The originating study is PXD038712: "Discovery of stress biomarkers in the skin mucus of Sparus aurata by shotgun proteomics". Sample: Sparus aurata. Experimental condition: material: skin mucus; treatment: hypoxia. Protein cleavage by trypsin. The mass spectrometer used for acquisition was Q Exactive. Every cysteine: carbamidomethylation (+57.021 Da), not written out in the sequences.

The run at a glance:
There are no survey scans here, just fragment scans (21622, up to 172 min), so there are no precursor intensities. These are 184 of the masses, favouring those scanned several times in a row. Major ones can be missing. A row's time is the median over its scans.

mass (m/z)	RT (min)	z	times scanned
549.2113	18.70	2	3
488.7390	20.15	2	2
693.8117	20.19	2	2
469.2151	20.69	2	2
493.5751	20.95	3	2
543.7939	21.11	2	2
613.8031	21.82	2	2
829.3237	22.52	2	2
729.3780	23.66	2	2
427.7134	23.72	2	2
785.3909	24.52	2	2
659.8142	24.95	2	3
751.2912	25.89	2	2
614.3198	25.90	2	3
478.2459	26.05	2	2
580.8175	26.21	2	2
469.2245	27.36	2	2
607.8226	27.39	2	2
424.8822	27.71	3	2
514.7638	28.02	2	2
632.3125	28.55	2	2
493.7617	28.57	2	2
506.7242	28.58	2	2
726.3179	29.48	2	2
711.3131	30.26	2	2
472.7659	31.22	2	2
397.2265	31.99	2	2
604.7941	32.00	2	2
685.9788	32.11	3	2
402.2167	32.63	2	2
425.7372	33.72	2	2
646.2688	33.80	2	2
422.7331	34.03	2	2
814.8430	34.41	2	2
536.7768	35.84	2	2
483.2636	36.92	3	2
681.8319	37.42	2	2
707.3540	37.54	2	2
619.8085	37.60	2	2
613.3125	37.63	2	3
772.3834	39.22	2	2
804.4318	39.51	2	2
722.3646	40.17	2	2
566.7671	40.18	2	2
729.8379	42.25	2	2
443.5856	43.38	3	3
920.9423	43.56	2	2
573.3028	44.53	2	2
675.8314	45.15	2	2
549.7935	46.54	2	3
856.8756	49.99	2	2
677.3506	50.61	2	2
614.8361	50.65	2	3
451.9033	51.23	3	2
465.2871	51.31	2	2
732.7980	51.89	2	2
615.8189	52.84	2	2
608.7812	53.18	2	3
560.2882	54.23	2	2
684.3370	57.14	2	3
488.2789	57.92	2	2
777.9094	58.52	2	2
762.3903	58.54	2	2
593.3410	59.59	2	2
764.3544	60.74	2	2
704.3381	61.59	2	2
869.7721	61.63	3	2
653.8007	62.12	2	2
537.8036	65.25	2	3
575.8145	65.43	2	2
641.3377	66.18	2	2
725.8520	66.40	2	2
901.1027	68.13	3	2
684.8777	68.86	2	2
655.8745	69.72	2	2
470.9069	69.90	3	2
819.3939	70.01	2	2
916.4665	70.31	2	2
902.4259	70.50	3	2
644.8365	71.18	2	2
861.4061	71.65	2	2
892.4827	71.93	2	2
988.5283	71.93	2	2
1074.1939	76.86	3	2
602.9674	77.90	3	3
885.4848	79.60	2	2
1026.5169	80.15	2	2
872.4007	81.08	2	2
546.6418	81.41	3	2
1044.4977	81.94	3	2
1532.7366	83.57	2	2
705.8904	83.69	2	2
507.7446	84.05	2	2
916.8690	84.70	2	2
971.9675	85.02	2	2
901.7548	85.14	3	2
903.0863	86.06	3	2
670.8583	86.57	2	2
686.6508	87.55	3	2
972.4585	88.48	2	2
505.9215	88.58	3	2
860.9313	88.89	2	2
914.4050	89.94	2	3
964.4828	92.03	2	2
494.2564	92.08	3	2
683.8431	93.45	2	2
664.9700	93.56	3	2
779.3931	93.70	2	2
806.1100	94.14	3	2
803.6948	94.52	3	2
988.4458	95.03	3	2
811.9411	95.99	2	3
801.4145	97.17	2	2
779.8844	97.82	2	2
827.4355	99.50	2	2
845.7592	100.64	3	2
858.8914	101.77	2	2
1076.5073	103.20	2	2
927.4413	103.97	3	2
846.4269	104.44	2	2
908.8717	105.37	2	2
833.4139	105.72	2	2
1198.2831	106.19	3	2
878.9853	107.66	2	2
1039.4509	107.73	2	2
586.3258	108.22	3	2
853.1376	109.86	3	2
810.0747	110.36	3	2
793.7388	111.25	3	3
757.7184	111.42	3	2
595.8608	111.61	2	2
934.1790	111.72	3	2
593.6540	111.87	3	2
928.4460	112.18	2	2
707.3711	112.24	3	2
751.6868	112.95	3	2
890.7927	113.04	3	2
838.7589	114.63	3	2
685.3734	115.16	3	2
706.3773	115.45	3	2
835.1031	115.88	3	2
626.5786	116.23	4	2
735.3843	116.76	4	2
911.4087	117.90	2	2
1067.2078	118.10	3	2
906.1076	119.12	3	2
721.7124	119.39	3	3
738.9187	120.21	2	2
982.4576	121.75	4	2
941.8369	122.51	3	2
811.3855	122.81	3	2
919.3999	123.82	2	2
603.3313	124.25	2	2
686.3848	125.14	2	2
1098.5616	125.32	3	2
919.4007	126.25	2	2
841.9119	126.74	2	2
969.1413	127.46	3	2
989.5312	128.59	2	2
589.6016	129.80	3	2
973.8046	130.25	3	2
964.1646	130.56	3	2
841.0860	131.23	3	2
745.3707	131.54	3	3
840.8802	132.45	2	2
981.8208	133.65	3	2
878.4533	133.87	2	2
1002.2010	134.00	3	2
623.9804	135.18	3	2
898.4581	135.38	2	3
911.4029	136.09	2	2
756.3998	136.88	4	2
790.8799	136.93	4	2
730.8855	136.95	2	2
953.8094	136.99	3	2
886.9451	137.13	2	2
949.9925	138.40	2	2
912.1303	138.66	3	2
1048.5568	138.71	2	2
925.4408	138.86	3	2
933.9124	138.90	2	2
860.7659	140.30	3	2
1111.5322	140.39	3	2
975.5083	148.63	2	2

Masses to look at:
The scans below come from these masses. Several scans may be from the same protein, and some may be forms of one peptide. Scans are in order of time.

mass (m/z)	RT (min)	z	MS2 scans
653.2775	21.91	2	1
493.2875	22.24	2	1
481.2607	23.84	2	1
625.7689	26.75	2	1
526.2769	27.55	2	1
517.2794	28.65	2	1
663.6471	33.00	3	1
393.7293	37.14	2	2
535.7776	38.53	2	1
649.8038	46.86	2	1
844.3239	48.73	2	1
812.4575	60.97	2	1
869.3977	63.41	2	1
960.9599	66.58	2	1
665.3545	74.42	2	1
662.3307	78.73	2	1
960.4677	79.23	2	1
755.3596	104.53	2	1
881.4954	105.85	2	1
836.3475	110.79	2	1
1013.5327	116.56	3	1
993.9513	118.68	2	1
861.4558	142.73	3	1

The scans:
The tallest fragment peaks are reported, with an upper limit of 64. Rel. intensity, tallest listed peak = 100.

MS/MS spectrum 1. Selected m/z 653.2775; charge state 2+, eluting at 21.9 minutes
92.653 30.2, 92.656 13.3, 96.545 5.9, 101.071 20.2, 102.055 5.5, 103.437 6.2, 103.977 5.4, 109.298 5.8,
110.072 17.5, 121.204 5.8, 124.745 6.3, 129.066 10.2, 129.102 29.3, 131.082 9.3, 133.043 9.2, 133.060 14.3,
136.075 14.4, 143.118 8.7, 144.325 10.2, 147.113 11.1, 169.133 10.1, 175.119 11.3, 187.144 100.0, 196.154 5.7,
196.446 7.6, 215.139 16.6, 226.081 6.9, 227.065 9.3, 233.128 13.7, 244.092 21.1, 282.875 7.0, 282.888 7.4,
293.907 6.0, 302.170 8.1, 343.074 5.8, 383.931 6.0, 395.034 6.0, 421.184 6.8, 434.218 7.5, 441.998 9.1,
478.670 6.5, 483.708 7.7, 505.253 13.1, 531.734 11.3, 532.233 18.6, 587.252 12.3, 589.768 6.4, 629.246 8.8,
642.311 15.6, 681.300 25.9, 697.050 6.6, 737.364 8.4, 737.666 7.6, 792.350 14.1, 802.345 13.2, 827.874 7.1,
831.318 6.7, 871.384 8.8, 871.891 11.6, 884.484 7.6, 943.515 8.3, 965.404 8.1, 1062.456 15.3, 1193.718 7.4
Proposed peptides: {"DQPYCHAVCR": 0.99}
Peak assignments:
  244.092 b2
  101.071 Imm-Q
  110.072 Imm-H
  642.311 y5
  1062.456 y8
  136.075 Imm-Y
  802.345 y6
  505.253 y4
  587.252 y9-NH3++
  175.119 y1
  531.734 y8++
  227.065 b2-NH3
  133.043 Imm-C(cam)
  629.246 internal PYCHA
  965.404 y7
  434.218 y3
  226.081 b2-H2O

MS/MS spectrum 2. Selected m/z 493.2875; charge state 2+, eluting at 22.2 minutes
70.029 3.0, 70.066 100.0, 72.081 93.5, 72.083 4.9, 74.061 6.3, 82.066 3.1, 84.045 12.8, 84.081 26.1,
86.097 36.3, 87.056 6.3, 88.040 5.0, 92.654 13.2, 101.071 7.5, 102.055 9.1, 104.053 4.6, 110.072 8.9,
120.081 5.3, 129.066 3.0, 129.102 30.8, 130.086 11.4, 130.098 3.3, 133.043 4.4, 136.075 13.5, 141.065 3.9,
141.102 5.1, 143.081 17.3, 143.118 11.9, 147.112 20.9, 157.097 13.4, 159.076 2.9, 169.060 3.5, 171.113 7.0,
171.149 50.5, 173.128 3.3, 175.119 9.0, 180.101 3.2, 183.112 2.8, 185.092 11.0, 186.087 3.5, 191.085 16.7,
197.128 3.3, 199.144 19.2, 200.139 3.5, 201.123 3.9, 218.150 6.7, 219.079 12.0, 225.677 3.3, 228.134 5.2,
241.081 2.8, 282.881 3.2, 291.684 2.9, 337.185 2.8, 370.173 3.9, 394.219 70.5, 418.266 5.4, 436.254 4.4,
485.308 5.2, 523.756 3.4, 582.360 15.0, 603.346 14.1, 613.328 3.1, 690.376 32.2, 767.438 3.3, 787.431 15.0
Proposed peptides: {"VVPSGQSLAK": 0.99}
Peak assignments:
  70.066 Imm-P
  72.081 Imm-V
  394.219 y8++
  171.149 a2
  86.097 Imm-L/I
  690.376 y7
  129.102 y1-H2O
  84.081 Imm-K-NH3
  147.112 y1
  199.144 b2
  787.431 y8
  603.346 y6
  157.097 internal PS-CO
  84.045 Imm-Q-NH3
  130.086 y1-NH3
  185.092 internal PS
  101.071 Imm-Q
  218.150 y2
  418.266 y4
  201.123 y2-NH3
  370.173 internal PSGQ
  200.139 y2-H2O
  186.087 internal GQ
  197.128 internal VP

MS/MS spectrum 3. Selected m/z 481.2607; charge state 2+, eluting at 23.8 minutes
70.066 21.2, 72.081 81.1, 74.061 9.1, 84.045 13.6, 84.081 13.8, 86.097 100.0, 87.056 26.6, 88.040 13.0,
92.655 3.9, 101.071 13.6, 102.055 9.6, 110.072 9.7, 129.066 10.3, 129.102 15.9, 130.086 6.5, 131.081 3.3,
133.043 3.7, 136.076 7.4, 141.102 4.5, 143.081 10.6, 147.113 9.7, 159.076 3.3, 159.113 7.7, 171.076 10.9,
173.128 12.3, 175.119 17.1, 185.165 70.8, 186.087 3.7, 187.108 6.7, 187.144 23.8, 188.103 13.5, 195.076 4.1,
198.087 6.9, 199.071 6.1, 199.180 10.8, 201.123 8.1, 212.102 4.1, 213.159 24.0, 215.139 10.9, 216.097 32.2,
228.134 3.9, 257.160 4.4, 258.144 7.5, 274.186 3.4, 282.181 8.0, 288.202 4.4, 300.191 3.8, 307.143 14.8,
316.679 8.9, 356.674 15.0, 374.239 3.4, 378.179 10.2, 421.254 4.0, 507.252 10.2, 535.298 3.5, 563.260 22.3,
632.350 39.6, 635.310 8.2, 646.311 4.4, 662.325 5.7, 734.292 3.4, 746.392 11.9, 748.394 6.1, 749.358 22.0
Proposed peptides: {"VLSVGQACK": 0.99}
Peak assignments:
  86.097 Imm-L/I
  72.081 Imm-V
  185.165 a2
  213.159 b2
  563.260 y5
  749.358 y7
  129.102 y1-H2O
  307.143 y2
  84.081 Imm-K-NH3
  101.071 Imm-Q
  84.045 Imm-Q-NH3
  173.128 internal LS-CO
  378.179 y3
  147.113 y1
  201.123 internal LS
  282.181 b3-H2O
  159.113 internal SV-CO
  187.108 internal SV
  130.086 y1-NH3
  662.325 y6
  300.191 b3
  133.043 Imm-C(cam)
  186.087 internal GQ

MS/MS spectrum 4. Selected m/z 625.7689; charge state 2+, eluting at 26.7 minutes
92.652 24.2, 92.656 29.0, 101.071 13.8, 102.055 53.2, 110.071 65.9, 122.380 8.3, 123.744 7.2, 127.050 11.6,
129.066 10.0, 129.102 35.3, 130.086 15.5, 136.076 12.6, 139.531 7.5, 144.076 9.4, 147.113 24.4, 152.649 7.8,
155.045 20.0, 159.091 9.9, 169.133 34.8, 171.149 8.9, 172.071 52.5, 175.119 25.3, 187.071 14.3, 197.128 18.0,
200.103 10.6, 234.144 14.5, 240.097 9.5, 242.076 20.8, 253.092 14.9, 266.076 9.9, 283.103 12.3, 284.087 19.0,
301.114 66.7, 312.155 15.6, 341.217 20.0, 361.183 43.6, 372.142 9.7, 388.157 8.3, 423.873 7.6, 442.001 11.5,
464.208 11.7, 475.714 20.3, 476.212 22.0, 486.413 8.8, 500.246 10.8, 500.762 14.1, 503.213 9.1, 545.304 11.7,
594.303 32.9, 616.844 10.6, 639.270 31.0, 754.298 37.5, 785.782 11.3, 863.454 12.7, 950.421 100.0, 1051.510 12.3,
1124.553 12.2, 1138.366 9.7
Proposed peptides: {"NGEPVDYDGER": 0.99}
Peak assignments:
  950.421 y8
  301.114 b3
  102.055 Imm-E
  172.071 b2
  361.183 y3
  754.298 y6
  639.270 y5
  175.119 y1
  476.212 y4
  475.714 y8++
  155.045 b2-NH3
  284.087 b3-NH3
  312.155 internal PVD
  136.076 Imm-Y
  283.103 b3-H2O
  144.076 a2

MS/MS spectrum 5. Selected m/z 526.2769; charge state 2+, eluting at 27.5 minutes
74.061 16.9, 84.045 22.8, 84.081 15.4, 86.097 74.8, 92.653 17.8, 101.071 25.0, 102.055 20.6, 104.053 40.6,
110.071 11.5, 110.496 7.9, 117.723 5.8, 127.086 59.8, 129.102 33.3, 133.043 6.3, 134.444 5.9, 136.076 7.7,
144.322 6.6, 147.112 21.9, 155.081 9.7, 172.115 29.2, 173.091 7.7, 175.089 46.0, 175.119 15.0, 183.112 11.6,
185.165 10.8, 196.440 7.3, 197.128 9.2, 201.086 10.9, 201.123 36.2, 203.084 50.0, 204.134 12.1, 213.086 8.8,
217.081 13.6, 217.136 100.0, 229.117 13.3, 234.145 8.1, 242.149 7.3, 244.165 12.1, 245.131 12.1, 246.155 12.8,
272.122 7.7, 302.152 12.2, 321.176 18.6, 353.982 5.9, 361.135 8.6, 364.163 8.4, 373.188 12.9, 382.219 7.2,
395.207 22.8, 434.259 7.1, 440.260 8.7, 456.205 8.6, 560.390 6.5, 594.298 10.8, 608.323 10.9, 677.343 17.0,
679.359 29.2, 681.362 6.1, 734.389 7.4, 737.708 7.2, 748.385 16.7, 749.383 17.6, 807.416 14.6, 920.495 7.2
Proposed peptides: {"MLQASSISSK": 0.99}
Peak assignments:
  217.136 a2
  86.097 Imm-L/I
  104.053 Imm-M
  129.102 y1-H2O
  679.359 y7
  101.071 Imm-Q
  395.207 y8-H2O++
  84.045 Imm-Q-NH3
  147.112 y1
  321.176 y3
  84.081 Imm-K-NH3
  807.416 y8
  373.188 b3
  245.131 b2
  608.323 y6
  234.145 y2
  920.495 y9
  434.259 y4

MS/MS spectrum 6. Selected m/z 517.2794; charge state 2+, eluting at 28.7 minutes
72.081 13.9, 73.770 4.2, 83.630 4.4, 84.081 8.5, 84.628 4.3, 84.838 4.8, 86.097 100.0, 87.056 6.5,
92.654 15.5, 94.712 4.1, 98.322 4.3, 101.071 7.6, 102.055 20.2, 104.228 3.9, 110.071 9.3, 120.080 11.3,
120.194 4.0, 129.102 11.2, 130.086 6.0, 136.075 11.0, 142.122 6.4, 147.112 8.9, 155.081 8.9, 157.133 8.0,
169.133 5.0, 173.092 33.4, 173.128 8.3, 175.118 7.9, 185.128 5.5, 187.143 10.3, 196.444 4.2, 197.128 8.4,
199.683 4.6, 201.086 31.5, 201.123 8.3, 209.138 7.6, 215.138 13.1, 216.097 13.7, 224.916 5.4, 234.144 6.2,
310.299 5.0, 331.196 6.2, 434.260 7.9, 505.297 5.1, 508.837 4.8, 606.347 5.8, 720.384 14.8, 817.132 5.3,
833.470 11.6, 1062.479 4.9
Proposed peptides: {"AEINTASLSK": 0.99}
Peak assignments:
  86.097 Imm-L/I
  173.092 a2
  201.086 b2
  102.055 Imm-E
  720.384 y7
  216.097 internal NT
  833.470 y8
  129.102 y1-H2O
  147.112 y1
  84.081 Imm-K-NH3
  173.128 internal SL-CO
  201.123 internal SL
  434.260 y4
  87.056 Imm-N
  234.144 y2
  130.086 y1-NH3
  606.347 y6
  505.297 y5

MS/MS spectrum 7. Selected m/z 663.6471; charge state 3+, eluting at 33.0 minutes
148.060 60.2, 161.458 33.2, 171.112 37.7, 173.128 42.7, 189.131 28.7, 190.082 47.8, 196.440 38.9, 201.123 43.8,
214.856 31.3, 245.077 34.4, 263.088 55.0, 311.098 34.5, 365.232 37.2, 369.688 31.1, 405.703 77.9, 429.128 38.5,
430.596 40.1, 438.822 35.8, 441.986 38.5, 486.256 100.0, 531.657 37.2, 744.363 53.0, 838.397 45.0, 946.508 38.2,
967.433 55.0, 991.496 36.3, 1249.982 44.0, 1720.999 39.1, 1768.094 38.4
Proposed peptides: no confident match

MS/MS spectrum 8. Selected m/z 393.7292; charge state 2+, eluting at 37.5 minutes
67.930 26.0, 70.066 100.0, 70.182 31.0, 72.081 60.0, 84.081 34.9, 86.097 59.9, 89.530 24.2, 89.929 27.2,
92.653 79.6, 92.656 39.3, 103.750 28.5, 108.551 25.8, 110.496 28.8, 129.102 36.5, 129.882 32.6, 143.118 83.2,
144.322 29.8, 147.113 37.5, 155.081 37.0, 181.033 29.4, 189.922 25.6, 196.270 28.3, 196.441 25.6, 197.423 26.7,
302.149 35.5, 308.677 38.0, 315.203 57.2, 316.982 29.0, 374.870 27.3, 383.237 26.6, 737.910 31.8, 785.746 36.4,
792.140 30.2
Proposed peptides: unassigned

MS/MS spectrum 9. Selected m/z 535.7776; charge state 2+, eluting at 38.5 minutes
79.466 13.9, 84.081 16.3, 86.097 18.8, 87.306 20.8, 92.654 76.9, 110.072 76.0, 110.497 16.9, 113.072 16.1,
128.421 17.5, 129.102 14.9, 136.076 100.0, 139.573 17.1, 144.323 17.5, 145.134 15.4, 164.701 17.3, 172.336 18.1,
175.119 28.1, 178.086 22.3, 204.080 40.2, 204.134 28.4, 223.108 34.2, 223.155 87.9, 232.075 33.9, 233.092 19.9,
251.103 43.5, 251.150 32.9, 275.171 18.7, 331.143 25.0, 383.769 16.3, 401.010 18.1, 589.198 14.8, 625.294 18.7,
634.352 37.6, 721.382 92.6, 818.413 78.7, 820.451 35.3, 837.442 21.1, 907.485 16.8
Proposed peptides: {"YSVSSTLSAR": 0.99}
Peak assignments:
  136.076 Imm-Y
  721.382 y7
  251.103 b2
  634.352 y6
  820.451 y8
  223.108 a2
  175.119 y1
  233.092 b2-H2O
  86.097 Imm-L/I
  907.485 y9

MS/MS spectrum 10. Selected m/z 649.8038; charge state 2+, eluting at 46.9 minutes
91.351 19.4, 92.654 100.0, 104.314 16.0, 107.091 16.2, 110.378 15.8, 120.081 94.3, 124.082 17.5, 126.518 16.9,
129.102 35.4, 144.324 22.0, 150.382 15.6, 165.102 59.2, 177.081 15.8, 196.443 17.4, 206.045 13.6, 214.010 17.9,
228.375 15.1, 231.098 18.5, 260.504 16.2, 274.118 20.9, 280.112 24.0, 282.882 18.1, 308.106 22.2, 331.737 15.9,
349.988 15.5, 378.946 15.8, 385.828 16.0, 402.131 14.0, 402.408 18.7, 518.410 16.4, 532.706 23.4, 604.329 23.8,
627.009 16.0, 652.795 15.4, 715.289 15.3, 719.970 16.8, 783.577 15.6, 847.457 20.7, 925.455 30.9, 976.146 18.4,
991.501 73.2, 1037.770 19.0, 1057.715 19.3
Proposed peptides: {"FCGSGSVASLADK": 0.90}
Peak assignments:
  120.081 Imm-F
  991.501 y11
  129.102 y1-H2O
  280.112 a2
  604.329 y6
  308.106 b2
  847.457 y9

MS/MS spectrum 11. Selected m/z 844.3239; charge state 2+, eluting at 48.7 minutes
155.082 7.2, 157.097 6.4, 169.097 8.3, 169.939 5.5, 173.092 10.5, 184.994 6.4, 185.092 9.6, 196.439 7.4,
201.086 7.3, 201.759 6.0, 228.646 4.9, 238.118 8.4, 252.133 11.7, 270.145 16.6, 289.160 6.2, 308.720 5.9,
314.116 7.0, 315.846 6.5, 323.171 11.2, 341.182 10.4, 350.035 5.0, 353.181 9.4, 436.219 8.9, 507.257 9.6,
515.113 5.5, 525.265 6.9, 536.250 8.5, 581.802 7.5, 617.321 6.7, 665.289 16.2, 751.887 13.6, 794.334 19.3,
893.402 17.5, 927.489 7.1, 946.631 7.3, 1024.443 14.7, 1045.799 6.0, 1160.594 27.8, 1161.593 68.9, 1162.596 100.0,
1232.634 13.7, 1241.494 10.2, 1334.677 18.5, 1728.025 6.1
Proposed peptides: {"EAMDGCMVEESNGMK": 0.99}
Peak assignments:
  794.334 y7
  893.402 y8
  665.289 y6
  1024.443 y9
  173.092 a2
  1241.494 y11
  536.250 y5
  201.086 b2
  314.116 b3-H2O

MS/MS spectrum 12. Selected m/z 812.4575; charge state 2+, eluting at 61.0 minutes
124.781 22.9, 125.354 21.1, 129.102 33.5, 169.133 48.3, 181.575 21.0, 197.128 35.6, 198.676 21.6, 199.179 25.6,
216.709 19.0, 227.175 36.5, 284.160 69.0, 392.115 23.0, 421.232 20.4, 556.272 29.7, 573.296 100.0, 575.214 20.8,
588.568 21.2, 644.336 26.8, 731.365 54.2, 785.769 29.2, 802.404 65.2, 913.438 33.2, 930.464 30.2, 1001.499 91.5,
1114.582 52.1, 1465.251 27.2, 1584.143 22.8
Proposed peptides: {"LLSPVIAQASAPQSNK": 0.99}
Peak assignments:
  573.296 y5
  1001.499 y10
  284.160 internal SPV
  802.404 y8
  731.365 y7
  1114.582 y11
  169.133 internal PV-CO
  227.175 b2
  197.128 internal PV
  129.102 y1-H2O
  913.438 y9-NH3
  930.464 y9
  556.272 y5-NH3
  644.336 y6
  199.179 a2

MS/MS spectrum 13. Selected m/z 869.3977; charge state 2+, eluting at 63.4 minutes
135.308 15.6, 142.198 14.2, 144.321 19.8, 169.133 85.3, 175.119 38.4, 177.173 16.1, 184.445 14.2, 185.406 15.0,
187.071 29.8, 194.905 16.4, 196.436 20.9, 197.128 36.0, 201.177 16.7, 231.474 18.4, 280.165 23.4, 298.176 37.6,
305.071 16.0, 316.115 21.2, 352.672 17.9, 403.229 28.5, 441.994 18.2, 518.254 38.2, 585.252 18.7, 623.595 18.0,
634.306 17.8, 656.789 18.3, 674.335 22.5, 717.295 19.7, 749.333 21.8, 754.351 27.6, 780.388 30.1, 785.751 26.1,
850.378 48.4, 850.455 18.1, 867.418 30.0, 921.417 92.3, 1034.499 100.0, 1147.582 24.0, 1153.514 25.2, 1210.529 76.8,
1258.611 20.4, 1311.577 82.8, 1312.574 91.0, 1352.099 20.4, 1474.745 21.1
Proposed peptides: {"ETPVTGGNDSYVDLDR": 0.99}
Peak assignments:
  1312.574 y12 isotope
  1311.577 y12
  1210.529 y11
  175.119 y1
  518.254 y4
  298.176 internal TPV
  780.388 y6
  867.418 y7
  403.229 y3
  754.351 y14++
  1153.514 y10
  280.165 internal TPV-H2O

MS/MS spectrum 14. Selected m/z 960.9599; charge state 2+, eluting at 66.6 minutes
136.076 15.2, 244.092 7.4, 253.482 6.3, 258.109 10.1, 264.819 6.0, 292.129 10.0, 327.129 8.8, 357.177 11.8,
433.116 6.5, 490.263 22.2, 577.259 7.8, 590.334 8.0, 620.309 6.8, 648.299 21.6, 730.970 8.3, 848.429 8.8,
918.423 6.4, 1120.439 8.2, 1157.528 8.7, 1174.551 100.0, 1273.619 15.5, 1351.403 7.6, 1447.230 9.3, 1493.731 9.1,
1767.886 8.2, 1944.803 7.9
Proposed peptides: {"AAVDAGYVPNDMQVGQTGK": 0.90}
Peak assignments:
  1174.551 y11
  490.263 y5
  648.299 b7
  1273.619 y12
  136.076 Imm-Y
  357.177 b4
  292.129 internal AGY
  848.429 y8
  327.129 internal PND
  1157.528 y11-NH3
  244.092 internal DAG
  620.309 a7

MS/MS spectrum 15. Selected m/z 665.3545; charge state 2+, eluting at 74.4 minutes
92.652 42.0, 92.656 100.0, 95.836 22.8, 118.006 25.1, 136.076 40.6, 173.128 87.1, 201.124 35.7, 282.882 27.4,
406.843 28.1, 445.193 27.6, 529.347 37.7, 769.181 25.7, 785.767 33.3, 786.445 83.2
Proposed peptides: {"TVDEVAADIQLR": 0.90}
Peak assignments:
  173.128 a2
  786.445 y7
  529.347 y4
  201.124 b2
  445.193 b4

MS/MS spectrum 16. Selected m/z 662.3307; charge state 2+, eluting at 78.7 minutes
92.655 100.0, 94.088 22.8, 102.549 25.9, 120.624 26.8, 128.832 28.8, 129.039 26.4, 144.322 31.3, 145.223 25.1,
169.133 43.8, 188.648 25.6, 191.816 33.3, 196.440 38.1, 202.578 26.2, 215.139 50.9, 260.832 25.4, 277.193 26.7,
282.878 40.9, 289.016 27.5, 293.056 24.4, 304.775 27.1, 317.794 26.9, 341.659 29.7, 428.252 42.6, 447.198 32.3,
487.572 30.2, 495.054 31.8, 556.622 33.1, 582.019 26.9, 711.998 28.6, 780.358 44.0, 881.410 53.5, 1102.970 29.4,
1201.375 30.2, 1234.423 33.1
Proposed peptides: {"ELSLTNFDTQR": 0.60}
Peak assignments:
  881.410 y7
  215.139 a2
  780.358 y6

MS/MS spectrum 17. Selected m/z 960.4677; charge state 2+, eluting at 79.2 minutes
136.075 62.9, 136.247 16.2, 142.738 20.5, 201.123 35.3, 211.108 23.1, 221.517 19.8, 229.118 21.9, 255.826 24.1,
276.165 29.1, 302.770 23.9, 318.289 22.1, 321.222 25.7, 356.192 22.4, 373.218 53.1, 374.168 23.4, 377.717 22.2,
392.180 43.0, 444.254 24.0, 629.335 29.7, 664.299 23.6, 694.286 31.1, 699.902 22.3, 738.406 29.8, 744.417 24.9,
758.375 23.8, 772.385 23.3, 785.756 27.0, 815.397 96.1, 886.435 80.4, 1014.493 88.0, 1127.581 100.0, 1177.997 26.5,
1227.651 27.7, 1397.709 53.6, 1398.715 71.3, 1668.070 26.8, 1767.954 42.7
Proposed peptides: {"EVYMGNVLQAGEGQAPTR": 0.99}
Peak assignments:
  1127.581 y11
  815.397 y8
  1014.493 y10
  886.435 y9
  1398.715 y14 isotope
  136.075 Imm-Y
  1397.709 y14
  373.218 y3
  392.180 b3
  201.123 a2
  694.286 b6
  629.335 y6
  276.165 y2
  444.254 y4
  758.375 y7
  374.168 b3-H2O
  211.108 b2-H2O
  356.192 y3-NH3
  229.118 b2

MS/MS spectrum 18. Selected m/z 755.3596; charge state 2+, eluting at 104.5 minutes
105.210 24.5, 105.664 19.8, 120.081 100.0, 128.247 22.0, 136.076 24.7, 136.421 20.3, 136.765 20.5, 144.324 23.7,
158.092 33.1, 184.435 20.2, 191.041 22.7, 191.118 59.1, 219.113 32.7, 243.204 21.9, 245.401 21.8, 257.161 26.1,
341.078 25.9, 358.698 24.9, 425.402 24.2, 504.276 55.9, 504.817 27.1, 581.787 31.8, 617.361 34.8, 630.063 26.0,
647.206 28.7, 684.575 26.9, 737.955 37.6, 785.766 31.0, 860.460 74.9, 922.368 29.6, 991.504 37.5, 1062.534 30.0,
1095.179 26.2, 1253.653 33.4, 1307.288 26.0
Proposed peptides: {"AFNDAMGWITQQK": 0.99}
Peak assignments:
  120.081 Imm-F
  860.460 y7
  191.118 a2
  504.276 y4
  991.504 y8
  617.361 y5
  219.113 b2
  1062.534 y9
  257.161 y2-H2O

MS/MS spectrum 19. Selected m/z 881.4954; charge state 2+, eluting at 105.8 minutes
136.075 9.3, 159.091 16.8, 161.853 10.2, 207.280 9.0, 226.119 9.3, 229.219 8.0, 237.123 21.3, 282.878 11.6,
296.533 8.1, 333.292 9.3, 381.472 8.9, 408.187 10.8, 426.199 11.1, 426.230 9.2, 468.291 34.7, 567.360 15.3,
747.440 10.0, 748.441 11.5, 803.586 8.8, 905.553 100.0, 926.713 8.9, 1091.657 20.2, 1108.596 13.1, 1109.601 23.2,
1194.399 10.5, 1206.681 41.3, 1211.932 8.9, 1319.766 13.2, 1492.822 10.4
Proposed peptides: {"LGGTNLDSVPLQVPVPR": 0.90}
Peak assignments:
  905.553 y8
  1206.681 y11
  468.291 y4
  1091.657 y10
  567.360 y5
  1319.766 y12
  426.199 b5-NH3

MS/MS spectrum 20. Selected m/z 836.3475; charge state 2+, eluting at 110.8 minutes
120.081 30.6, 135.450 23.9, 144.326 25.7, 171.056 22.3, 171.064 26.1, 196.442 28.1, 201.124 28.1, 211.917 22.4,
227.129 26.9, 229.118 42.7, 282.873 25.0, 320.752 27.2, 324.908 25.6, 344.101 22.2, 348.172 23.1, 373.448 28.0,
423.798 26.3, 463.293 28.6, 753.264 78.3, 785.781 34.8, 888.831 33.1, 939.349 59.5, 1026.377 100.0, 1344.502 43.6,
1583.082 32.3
Proposed peptides: unassigned

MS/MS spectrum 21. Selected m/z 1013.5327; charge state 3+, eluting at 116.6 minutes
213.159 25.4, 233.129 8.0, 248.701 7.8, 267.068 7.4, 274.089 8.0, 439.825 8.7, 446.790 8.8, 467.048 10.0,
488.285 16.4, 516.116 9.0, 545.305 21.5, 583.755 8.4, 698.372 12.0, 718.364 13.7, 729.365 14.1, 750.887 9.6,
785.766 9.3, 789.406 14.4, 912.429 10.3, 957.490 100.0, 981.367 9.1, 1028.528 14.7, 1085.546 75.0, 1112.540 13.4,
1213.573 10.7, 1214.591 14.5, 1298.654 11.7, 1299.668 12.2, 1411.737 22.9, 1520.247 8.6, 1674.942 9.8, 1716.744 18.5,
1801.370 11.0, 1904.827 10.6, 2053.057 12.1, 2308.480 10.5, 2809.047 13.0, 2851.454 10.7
Proposed peptides: {"KPETELPTSNFNVAVLNVGAPAAGMNAAVR": 0.90}
Peak assignments:
  957.490 y10
  1085.546 y12
  213.159 internal VL
  1411.737 y15
  1028.528 y11
  789.406 y8
  729.365 b13++
  718.364 y7
  1299.668 y14 isotope
  698.372 b6
  1298.654 y14

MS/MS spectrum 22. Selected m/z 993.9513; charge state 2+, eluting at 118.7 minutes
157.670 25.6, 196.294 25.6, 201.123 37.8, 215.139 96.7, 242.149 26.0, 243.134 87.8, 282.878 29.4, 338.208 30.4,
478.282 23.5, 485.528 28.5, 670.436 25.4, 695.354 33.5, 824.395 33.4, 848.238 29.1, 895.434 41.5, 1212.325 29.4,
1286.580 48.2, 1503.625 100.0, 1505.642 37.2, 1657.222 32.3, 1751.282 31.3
Proposed peptides: {"ELLQGCDFEAECQLFK": 0.90}
Peak assignments:
  1503.625 y12
  215.139 a2
  243.134 b2
  1286.580 y10
  895.434 y7
  695.354 y5
  824.395 y6
  338.208 b3-H2O
  242.149 internal LQ

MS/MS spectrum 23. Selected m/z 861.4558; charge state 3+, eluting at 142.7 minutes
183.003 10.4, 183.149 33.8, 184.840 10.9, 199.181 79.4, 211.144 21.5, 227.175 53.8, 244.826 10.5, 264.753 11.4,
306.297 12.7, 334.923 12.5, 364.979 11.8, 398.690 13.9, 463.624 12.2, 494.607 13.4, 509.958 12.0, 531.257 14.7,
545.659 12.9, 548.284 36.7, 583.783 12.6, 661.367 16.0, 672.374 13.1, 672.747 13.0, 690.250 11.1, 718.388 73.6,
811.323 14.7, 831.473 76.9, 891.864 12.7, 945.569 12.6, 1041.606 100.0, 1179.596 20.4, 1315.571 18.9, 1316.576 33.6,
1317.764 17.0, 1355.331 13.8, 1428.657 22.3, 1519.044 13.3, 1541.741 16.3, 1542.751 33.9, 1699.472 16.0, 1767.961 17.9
Proposed peptides: {"LIVEDDSLNHEYLPILGLPEFR": 0.90}
Peak assignments:
  1041.606 y9
  199.181 a2
  831.473 y7
  718.388 y6
  227.175 b2
  548.284 y4
  183.149 internal LP-CO
  1428.657 b12
  211.144 internal LP
  1317.764 y11
  1541.741 b13
  661.367 y5
  531.257 y4-NH3

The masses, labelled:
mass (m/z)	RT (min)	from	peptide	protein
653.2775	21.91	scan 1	DQPYCHAVCR	non-specific serine/threonine protein kinase (A0A671Y3S1)
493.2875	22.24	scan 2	VVPSGQSLAK	capn12
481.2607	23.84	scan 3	VLSVGQACK	DSP
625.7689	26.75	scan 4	NGEPVDYDGER	PDIA4
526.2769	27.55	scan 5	MLQASSISSK	DSP
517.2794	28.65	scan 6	AEINTASLSK	Aldo-keto reductase family 1 member B7-like (A0A671VUF3)
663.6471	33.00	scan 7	not assigned	-
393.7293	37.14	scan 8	not assigned	-
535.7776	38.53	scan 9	YSVSSTLSAR	MYG1
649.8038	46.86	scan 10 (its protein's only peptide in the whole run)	FCGSGSVASLADK	CWF19L1 (rests on one peptide)
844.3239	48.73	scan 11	EAMDGCMVEESNGMK	DSP
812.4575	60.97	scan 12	LLSPVIAQASAPQSNK	NUP93
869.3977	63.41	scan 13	ETPVTGGNDSYVDLDR	HOOK3
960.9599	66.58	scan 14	AAVDAGYVPNDMQVGQTGK	ETFA
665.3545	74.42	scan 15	TVDEVAADIQLR	DSP
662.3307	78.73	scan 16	ELSLTNFDTQR (uncertain)	Aldo-keto reductase family 1 member B7-like (A0A671VUF3), if the peptide is right
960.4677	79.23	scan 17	EVYMGNVLQAGEGQAPTR	ACAT1
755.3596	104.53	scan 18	AFNDAMGWITQQK	DSP
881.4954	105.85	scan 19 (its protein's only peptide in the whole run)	LGGTNLDSVPLQVPVPR	Far upstream element-binding protein 3-like (A0A671TMN4) (rests on one peptide)
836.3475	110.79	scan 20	not assigned	-
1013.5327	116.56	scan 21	KPETELPTSNFNVAVLNVGAPAAGMNAAVR	PFKP
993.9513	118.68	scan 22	ELLQGCDFEAECQLFK	Multiple inositol polyphosphate phosphatase 1 (A0A671WVJ6)
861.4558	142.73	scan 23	LIVEDDSLNHEYLPILGLPEFR	GOT1

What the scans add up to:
- Scans 3, 5, 11, 15 and 18: 5 peptides of Desmoplakin (DSP, A0A671Y523). These scans cover residues 184-196, 1845-1856, 1949-1957 and 2634-2658 of its 2715 residues.